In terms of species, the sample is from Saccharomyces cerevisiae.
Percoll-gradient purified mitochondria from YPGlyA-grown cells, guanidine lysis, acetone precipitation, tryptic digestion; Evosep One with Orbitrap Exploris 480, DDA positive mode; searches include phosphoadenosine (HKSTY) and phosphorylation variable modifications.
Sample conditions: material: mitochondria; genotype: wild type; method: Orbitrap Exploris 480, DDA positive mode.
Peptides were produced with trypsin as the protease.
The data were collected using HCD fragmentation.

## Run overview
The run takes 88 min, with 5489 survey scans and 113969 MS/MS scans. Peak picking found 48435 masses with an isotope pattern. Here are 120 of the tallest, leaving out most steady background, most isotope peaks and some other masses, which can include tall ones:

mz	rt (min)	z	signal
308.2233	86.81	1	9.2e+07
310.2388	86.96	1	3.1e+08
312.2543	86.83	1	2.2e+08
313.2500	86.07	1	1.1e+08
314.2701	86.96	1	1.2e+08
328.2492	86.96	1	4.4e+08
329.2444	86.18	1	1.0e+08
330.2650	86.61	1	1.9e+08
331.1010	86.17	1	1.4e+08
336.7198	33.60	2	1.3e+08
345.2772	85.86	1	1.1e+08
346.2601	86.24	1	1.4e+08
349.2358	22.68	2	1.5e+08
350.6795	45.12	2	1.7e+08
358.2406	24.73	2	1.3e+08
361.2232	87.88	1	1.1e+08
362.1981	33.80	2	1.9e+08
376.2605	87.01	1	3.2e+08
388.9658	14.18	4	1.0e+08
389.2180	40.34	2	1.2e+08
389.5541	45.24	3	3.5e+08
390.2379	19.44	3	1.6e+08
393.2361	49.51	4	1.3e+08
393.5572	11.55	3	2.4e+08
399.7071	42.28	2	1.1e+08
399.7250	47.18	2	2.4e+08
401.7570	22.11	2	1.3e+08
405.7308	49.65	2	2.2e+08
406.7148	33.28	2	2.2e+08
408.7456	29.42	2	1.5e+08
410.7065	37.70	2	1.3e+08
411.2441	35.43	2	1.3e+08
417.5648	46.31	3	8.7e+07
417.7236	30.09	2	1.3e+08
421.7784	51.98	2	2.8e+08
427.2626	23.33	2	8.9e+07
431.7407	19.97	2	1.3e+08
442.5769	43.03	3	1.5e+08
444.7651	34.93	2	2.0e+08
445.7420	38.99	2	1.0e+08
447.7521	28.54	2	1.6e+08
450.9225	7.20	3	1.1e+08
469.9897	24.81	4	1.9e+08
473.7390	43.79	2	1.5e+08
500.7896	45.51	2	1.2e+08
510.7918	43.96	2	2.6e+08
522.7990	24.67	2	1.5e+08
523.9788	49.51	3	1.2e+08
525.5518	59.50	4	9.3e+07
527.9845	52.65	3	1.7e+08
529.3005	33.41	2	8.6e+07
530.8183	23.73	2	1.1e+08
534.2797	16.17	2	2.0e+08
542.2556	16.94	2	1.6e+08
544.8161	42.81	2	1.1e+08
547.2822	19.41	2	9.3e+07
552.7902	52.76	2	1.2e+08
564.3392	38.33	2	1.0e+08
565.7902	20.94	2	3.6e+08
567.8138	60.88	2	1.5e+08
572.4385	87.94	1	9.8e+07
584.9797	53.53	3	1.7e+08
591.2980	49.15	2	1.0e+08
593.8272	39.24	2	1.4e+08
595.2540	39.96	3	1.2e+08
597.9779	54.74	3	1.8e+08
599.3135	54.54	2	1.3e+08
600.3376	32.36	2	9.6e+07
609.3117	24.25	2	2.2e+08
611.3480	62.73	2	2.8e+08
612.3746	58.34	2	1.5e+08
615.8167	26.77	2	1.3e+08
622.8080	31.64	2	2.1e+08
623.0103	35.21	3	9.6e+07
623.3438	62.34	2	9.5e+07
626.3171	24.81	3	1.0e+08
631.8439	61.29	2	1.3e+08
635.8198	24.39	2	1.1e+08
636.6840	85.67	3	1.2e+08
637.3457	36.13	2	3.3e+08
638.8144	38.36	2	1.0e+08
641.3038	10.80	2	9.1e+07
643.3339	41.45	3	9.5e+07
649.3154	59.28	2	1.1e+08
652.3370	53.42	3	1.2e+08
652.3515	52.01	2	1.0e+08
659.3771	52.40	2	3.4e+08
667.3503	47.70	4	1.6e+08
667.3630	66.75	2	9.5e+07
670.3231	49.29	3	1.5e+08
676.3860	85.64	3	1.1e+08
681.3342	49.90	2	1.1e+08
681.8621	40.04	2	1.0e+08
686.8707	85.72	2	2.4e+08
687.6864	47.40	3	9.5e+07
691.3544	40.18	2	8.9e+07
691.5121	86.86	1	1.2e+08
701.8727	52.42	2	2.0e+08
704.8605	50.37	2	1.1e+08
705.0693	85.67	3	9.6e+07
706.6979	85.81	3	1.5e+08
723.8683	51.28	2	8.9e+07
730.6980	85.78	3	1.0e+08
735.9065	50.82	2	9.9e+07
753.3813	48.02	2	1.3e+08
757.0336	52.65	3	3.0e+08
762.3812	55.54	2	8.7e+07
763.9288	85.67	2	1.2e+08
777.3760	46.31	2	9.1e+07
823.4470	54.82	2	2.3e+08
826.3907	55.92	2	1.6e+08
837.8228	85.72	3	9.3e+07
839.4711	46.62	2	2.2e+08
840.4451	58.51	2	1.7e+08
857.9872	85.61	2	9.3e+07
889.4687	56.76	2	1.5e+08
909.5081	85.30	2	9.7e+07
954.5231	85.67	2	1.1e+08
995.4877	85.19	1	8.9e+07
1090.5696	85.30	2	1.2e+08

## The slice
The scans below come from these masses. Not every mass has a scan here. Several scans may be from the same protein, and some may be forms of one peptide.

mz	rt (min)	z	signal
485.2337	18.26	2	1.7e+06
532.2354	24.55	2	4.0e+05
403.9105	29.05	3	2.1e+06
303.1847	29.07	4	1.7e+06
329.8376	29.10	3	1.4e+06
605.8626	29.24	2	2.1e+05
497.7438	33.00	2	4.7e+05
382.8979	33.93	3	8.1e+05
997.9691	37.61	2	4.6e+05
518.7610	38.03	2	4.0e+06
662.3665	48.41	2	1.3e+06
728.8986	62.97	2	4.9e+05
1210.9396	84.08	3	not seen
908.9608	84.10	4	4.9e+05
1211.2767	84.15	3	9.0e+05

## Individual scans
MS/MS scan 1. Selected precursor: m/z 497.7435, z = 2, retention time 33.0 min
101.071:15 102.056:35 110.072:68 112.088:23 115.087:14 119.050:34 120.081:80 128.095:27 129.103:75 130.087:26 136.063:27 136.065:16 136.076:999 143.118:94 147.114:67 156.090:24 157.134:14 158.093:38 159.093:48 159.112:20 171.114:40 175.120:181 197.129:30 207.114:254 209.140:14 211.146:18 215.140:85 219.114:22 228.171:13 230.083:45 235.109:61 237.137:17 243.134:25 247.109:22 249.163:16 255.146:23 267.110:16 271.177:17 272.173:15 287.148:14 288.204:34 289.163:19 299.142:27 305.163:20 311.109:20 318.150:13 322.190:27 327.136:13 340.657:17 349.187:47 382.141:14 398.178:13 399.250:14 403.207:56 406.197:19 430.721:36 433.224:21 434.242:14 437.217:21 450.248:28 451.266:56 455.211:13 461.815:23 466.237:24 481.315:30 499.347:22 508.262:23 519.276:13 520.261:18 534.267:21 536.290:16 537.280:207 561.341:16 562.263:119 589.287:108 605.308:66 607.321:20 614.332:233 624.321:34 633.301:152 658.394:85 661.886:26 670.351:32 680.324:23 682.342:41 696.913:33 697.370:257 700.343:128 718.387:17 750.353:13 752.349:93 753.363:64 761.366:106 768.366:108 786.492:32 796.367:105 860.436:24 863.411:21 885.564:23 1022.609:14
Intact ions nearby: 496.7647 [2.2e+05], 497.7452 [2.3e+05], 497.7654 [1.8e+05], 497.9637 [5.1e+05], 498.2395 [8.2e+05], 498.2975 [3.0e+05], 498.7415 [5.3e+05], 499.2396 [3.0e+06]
Candidate peptides:
* ELYWNNR (confidence 0.99)
Marked peaks: y1 175.120, y2 289.163, y3 403.207, y4 589.287, y5 752.349, y6++ 433.224, b2 243.134, b3 406.197, y1-NH3 158.093, a1 102.056, a2 215.140, R-NH3 immonium 112.088, Y immonium 136.076, W immonium 159.093

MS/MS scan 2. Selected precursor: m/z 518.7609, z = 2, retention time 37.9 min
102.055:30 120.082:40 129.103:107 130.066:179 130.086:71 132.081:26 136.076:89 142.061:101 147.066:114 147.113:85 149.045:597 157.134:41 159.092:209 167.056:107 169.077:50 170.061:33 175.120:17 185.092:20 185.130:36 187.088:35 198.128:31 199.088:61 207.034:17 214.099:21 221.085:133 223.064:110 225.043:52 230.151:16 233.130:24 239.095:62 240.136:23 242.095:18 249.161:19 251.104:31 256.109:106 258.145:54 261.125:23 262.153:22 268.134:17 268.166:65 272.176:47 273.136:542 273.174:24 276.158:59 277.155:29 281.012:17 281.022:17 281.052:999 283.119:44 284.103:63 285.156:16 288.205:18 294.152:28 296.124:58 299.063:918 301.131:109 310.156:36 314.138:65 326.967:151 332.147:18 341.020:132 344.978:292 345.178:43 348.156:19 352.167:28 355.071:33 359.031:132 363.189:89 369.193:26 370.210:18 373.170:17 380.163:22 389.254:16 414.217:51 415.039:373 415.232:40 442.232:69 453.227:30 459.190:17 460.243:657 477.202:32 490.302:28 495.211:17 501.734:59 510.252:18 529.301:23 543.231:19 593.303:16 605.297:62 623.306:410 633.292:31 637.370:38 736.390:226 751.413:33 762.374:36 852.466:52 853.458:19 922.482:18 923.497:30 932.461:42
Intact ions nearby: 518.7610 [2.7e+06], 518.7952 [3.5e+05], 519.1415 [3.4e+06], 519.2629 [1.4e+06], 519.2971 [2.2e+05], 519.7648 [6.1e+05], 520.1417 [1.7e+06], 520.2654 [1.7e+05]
Candidate peptides:
* NWIYPSEK (confidence 0.99)
Marked peaks: y1 147.113, y2 276.158, y3 363.189, y4 460.243, y5 623.306, y6 736.390, b2 301.131, b3 414.217, y1-H2O 129.103, y1-NH3 130.086, y2-H2O 258.145, y3-H2O 345.178, y4-H2O 442.232, y5-H2O 605.297, y7-NH3++ 453.227, b2-H2O 283.119, b2-NH3 284.103, a2 273.136, precursor-NH3++ 510.252, int PSE-H2O 296.124, int PSE 314.138, int YPS 348.156, int YPSE 477.202, E immonium 102.055, Y immonium 136.076, W immonium 159.092
Probable second peptide in the scan: LATNFTTLR, charge 2, m/z 518.79; its peaks: y1 175.120, b2 185.130, y2 288.205, y3 389.254, y4 490.302, y5 637.370, y6 751.413, y7 852.466, y8 923.497

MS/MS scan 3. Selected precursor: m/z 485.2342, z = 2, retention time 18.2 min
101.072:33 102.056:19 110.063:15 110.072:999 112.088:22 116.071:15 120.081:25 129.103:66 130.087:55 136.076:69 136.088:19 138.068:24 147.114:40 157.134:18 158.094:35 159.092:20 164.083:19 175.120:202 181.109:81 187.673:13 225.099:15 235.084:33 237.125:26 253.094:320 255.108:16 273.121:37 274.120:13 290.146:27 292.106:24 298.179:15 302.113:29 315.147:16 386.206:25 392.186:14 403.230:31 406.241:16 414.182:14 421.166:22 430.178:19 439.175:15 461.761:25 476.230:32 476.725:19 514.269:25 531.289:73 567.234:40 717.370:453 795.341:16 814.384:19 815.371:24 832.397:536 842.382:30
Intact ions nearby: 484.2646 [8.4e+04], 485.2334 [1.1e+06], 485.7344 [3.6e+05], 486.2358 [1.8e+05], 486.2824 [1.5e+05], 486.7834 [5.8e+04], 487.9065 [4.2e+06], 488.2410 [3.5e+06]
Candidate peptides:
* HDWQIDR (confidence 0.99)
Marked peaks: y1 175.120, y2 290.146, y3 403.230, y4 531.289, y5 717.370, y6 832.397, b2 253.094, b3 439.175, b4 567.234, b6 795.341, y1-NH3 158.094, y2-NH3 273.121, y3-NH3 386.206, y4-NH3 514.269, y6-H2O 814.384, y6-NH3 815.371, b2-H2O 235.084, b3-H2O 421.166, a2 225.099, precursor-H2O++ 476.230, int DW-CO 274.120, int DW 302.113, int WQ 315.147, Q immonium 101.072, H immonium 110.072, R-NH3 immonium 112.088, W immonium 159.092

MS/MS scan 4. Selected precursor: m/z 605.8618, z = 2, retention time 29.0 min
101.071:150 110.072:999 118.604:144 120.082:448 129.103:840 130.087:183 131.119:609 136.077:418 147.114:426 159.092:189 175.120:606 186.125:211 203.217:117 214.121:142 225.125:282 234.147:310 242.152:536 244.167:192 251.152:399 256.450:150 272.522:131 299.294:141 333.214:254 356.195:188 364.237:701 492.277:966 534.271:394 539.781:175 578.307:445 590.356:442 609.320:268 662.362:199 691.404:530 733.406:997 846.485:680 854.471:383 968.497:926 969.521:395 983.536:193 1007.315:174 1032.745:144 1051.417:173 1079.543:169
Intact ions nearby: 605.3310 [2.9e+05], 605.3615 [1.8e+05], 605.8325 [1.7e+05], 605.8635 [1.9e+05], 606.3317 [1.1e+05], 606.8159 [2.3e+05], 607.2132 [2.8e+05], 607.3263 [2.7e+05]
Candidate peptides:
* ILHLAKPFDR at M+1 (confidence 0.99)
Marked peaks: y1 175.120, y4 534.271, y5 662.362, y6 733.406, y7 846.485, y8 983.536, y8++ 492.277, b3 364.237, H immonium 110.072, F immonium 120.082

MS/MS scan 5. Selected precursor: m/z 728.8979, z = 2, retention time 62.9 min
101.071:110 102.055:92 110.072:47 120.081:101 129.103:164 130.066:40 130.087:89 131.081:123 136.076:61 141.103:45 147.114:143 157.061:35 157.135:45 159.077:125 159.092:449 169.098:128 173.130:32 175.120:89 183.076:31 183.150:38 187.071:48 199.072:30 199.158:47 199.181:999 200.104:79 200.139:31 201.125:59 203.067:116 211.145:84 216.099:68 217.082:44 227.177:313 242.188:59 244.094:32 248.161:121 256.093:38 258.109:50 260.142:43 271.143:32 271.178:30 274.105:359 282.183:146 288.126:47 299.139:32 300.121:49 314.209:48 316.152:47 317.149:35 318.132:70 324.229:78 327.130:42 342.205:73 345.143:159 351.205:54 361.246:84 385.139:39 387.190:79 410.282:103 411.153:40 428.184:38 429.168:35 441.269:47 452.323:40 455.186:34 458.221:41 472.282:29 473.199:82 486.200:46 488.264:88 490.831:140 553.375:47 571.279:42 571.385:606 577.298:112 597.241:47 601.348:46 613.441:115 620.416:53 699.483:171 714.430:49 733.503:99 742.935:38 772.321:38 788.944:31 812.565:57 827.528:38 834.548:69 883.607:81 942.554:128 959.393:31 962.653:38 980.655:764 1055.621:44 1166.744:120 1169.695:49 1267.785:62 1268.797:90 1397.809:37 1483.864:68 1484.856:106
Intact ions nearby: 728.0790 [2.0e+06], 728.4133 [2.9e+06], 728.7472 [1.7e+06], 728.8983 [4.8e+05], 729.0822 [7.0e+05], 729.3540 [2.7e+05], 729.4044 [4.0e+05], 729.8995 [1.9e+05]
Candidate peptides:
* SAENLDILLHGFK (confidence 0.90)
Marked peaks: y1 147.114, y3 351.205, y4 488.264, y5 601.348, y6 714.430, y8 942.554, y9 1055.621, b2 159.077, y1-H2O 129.103, y1-NH3 130.087, b4-NH3 385.139, a2 131.081, E immonium 102.055, H immonium 110.072, F immonium 120.081

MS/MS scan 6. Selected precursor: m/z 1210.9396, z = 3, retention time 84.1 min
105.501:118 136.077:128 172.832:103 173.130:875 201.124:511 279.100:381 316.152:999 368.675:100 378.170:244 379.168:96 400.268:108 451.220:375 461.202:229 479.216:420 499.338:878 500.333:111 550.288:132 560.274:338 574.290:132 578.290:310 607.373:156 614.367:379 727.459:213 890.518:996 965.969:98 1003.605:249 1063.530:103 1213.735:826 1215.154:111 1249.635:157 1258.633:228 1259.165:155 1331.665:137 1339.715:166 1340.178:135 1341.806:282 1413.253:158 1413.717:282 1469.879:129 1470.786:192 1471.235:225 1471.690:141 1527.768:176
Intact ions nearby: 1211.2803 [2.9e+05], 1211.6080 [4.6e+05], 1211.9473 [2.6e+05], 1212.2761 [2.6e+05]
Candidate peptides:
* TVDYVIDFYSTDLNDANSQQQPLIYLDVRPK (confidence 0.90)
Marked peaks: y3 400.268, y4 499.338, y5 614.367, y6 727.459, y7 890.518, y8 1003.605, y10 1213.735, y10++ 607.373, y11 1341.806, y12 1469.879, b2 201.124, b3 316.152, b4 479.216, b5 578.290, y22-NH3++ 1249.635, b4-H2O 461.202, b5-H2O 560.274, a2 173.130, a4 451.220, a5 550.288, int DY 279.100, int VDY 378.170, Y immonium 136.077

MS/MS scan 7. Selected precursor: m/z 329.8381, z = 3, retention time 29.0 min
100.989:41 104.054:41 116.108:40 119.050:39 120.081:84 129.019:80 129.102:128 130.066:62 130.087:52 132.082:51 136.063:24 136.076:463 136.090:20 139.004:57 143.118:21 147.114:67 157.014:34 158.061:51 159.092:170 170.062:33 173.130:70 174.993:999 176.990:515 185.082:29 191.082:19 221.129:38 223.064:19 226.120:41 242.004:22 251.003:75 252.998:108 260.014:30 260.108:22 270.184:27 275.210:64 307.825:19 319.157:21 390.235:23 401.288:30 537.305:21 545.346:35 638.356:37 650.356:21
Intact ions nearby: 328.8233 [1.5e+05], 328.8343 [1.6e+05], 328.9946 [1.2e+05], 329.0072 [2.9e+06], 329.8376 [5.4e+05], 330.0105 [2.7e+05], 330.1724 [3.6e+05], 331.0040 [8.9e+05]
Candidate peptides:
* YWTFDKK (confidence 0.98)
Marked peaks: y1 147.114, y2 275.210, y3 390.235, y4 537.305, y5 638.356, y1-H2O 129.102, y1-NH3 130.087, F immonium 120.081, Y immonium 136.076, W immonium 159.092

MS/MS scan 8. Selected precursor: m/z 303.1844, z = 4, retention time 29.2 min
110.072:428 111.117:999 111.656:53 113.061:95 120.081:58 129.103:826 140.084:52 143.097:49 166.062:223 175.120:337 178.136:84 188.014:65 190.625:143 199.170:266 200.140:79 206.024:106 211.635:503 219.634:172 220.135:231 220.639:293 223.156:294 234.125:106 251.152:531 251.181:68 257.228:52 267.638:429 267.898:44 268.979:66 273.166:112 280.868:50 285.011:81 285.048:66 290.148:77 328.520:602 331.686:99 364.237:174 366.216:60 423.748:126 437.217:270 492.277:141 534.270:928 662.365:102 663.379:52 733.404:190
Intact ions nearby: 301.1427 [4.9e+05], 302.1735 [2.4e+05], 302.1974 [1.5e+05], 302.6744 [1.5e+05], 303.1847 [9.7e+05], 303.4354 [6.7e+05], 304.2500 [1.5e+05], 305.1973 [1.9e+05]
Candidate peptides:
* ILHLAKPFDR (confidence 0.99)
Marked peaks: y1 175.120, y2 290.148, y3 437.217, y4 534.270, y4++ 267.638, y5 662.365, y5++ 331.686, y6 733.404, y7++ 423.748, y8++ 492.277, y8+++ 328.520, y9+++ 366.216, b3 364.237, int AK 200.140, int LH-CO 223.156, int LH 251.152, H immonium 110.072, F immonium 120.081

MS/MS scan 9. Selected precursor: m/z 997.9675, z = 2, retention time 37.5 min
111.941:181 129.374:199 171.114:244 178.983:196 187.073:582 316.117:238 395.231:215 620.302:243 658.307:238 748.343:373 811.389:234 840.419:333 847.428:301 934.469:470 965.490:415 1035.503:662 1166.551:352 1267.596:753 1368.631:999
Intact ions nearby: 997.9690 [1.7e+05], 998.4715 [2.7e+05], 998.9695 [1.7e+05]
Candidate peptides:
* GEEPTLTTMTSVQTNEEK (confidence 0.90)
Marked peaks: y5 620.302, y6 748.343, y7 847.428, y8 934.469, y9 1035.503, y10 1166.551, y11 1267.596, y12 1368.631, y15++ 840.419, b2 187.073, b3 316.117, b8-H2O 811.389

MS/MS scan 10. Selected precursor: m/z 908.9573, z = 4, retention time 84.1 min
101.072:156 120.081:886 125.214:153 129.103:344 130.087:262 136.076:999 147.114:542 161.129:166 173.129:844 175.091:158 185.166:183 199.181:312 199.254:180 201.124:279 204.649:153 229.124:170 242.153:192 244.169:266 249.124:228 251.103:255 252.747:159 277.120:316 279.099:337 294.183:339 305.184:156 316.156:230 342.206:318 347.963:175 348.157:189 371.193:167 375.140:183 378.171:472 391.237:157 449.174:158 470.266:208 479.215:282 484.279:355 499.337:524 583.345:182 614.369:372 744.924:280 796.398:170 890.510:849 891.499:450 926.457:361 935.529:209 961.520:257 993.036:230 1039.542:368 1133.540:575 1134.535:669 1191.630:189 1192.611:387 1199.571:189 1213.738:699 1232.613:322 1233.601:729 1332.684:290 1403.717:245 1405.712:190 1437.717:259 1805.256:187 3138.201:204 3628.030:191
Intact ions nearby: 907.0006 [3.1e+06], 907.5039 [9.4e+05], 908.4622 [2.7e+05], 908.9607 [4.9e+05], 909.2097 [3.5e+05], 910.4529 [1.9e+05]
Candidate peptides:
* TVDYVIDFYSTDLN[Deamidated]DANSQQQPLIYLDVRPK at M+1 (confidence 0.45)
* TVDYVIDFYSTDLNDANSQQQPLIYLDVRPK at M+2 (confidence 0.45)
A deamidated peptide is hard to tell from a heavier isotope of the unmodified one.
Marked peaks (best match): y1 147.114, y2 244.169, y4 499.337, y5 614.369, y7 890.510, y10 1213.738, y16++ 935.529, y17++ 993.036, b2 201.124, b3 316.156, b4 479.215, y1-H2O 129.103, y1-NH3 130.087, y15-NH3++ 891.499, a2 173.129, int VDY 378.171, Q immonium 101.072, F immonium 120.081, Y immonium 136.076

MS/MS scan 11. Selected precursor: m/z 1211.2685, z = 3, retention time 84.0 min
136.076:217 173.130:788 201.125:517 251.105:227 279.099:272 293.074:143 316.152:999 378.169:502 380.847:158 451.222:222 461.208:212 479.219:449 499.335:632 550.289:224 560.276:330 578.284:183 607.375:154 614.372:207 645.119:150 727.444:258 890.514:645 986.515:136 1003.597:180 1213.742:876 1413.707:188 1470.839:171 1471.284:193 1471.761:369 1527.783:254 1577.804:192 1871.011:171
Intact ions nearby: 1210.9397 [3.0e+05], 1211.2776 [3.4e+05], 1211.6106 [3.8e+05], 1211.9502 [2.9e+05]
Candidate peptides:
* TVDYVIDFYSTDLNDANSQQQ[Deamidated]PLIYLDVRPK (confidence 0.30)
* TVDYVIDFYSTDLNDAN[Deamidated]SQQQPLIYLDVRPK (confidence 0.30)
* TVDYVIDFYSTDLNDANSQQ[Deamidated]QPLIYLDVRPK (confidence 0.20)
* TVDYVIDFYSTDLN[Deamidated]DANSQQQPLIYLDVRPK (confidence 0.05)
The fragments leave the site open.
Marked peaks (best match): y4 499.335, y5 614.372, y6 727.444, y7 890.514, y8 1003.597, y10 1213.742, y10++ 607.375, y12 1470.839, y16 1871.011, y24++ 1413.707, y26++ 1527.783, b2 201.125, b3 316.152, b4 479.219, b5 578.284, b4-H2O 461.208, b5-H2O 560.276, a2 173.130, a4 451.222, a5 550.289, int YS 251.105, int DY 279.099, int VDY 378.169, Y immonium 136.076

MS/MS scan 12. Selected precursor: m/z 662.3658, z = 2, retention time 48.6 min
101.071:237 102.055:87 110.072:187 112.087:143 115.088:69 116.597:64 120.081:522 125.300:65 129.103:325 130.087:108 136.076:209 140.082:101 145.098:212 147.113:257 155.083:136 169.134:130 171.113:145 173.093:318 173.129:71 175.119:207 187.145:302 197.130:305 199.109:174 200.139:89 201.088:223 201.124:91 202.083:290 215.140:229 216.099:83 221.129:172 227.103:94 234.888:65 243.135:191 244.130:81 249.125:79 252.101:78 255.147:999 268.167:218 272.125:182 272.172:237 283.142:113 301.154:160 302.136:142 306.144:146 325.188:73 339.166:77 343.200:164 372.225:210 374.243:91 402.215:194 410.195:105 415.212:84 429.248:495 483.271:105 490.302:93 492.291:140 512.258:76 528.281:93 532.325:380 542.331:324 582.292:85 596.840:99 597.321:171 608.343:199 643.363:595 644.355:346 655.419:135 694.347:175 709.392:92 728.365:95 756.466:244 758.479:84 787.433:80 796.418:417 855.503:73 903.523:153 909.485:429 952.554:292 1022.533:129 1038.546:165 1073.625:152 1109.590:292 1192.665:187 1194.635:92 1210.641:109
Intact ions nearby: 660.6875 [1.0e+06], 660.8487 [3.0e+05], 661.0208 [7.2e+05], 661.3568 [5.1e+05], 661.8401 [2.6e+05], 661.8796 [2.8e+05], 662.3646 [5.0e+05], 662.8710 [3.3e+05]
Candidate peptides:
* ITAELSTFSNIK (confidence 0.99)
Marked peaks: y1 147.113, y3 374.243, y5 608.343, y6 709.392, y7 796.418, y9 1038.546, y10 1109.590, y11 1210.641, b2 215.140, y1-H2O 129.103, y1-NH3 130.087, b2-H2O 197.130, b3-H2O 268.167, b6-H2O 597.321, a2 187.145, int TAE 302.136, E immonium 102.055, F immonium 120.081

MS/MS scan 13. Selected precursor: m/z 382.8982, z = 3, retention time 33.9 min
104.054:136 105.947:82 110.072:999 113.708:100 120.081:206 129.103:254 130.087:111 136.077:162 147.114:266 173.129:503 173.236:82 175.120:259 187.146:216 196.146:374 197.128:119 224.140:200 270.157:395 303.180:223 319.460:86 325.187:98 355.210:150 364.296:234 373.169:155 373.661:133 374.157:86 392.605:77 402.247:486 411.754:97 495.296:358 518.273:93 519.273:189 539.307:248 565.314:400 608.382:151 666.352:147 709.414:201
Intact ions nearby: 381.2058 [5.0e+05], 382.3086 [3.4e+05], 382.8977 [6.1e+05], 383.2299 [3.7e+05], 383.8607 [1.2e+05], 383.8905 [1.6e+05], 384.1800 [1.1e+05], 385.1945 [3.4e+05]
Candidate peptides:
* QLT[Dehydrated]LGLHVQR (confidence 0.85)
Marked peaks: y1 175.120, y2 303.180, y3 402.247, y4 539.307, y4++ 270.157, y6 709.414, y6++ 355.210, y7++ 411.754, b3 325.187, b5 495.296, b6 608.382, b2-H2O 224.140, int LT[Dehydrated] 197.128, H immonium 110.072

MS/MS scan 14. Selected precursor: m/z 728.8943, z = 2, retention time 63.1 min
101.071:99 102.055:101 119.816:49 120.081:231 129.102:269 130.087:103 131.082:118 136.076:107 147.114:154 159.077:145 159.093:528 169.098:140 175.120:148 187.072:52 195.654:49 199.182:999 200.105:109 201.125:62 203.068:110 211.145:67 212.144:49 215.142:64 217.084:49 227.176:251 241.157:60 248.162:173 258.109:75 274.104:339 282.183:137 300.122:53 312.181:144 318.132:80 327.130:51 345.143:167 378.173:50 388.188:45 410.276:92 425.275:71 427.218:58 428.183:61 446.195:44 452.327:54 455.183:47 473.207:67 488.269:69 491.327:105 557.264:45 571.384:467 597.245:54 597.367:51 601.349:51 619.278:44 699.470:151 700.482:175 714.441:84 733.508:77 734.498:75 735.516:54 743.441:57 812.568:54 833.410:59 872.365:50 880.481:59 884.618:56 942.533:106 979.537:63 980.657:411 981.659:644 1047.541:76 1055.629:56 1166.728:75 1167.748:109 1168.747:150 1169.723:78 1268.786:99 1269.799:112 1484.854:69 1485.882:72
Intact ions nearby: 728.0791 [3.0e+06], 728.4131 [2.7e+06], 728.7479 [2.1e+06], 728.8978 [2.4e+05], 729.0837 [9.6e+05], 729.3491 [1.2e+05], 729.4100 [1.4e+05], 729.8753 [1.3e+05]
Same precursor as scan 5 and at about the same time. Recurring here: that scan's b2, y1, y4, y5, y6, y8 and y9.
Candidate peptides:
* SAENLDILLHGFK (confidence 0.90)
Marked peaks: y1 147.114, y4 488.269, y5 601.349, y6 714.441, y8 942.533, y9 1055.629, b2 159.077, y1-H2O 129.102, y1-NH3 130.087, a2 131.082, E immonium 102.055, F immonium 120.081

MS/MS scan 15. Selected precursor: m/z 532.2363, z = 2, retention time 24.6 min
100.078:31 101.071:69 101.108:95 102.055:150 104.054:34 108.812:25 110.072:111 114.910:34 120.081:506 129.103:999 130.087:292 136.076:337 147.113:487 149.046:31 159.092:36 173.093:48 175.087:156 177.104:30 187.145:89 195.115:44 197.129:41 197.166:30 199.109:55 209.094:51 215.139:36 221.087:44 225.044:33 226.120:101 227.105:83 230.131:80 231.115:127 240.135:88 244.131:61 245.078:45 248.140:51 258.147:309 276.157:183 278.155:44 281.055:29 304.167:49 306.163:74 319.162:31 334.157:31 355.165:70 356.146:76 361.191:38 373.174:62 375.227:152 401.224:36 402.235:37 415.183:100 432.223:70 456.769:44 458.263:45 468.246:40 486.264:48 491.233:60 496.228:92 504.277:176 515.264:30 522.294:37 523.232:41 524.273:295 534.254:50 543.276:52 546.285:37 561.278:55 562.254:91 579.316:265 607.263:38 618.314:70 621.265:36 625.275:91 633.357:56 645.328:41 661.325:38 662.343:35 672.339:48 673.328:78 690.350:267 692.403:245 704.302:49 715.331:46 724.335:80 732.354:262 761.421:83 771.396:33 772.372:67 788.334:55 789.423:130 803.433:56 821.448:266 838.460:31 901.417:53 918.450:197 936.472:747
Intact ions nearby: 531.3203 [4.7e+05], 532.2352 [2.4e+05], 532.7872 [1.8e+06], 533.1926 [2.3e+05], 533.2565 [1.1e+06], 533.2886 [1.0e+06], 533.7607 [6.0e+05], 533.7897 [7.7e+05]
Candidate peptides:
* QFYEAM[Oxidation]MK (confidence 0.95)
Marked peaks: y1 147.113, y2 278.155, y4 496.228, y5 625.275, y6 788.334, y1-H2O 129.103, y1-NH3 130.087, y3-CH4SO 361.191, y5-H2O 607.263, y6-CH4SO 724.335, b5-H2O 621.265, a1 101.071, a2 248.140, precursor-H2O++ 523.232, K immonium 101.108, E immonium 102.055, M immonium 104.054, F immonium 120.081, Y immonium 136.076
Probable second peptide in the scan: KDELGFVEK, charge 2, m/z 532.79; its peaks: b2 244.131, y2 276.157, b3 373.174, y3 375.227, y4 522.294, y5 579.316, b6 690.350, y6 692.403, b7 789.423, y7 821.448, y8 936.472

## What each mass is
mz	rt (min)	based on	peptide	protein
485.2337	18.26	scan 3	HDWQIDR	CYT2
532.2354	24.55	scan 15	QFYEAM[Oxidation]MK	CYT2
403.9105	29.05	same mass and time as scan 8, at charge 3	ILHLAKPFDR	CYT2
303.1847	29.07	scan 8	ILHLAKPFDR	CYT2
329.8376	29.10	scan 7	YWTFDKK	MRPL31
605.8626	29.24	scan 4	ILHLAKPFDR at M+1	CYT2
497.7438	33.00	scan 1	ELYWNNR	MSS18
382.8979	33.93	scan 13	QLT[Dehydrated]LGLHVQR	MRPL31
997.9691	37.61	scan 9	GEEPTLTTMTSVQTNEEK	MSS18
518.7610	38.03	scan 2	NWIYPSEK	CYT2
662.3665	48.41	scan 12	ITAELSTFSNIK	MSS18
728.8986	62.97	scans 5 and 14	SAENLDILLHGFK	MSS18
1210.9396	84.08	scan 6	TVDYVIDFYSTDLNDANSQQQPLIYLDVRPK	CYT2
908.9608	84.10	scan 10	TVDYVIDFYSTDLN[Deamidated]DANSQQQPLIYLDVRPK at M+1 (uncertain)	CYT2
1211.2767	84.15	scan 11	TVDYVIDFYSTDLNDANSQQQ[Deamidated]PLIYLDVRPK (site uncertain)	CYT2

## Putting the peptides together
- Scans 1, 5, 9, 12 and 14: 4 peptides of Protein MSS18 (MSS18, P08593). These scans cover residues 30-48, 96-113 and 247-259 of its 268 residues.
- Scans 2, 3, 4, 6, 8, 10, 11 and 15: 5 peptides of Holocytochrome-c1 synthase (CYT2, Q00873). These scans cover residues 77-92, 157-173 and 177-207 of its 224 residues.
- Scans 7 and 13: 2 peptides of Large ribosomal subunit protein mL60 (MRPL31, P14063). These scans cover residues 44-53 and 99-105 of its 131 residues.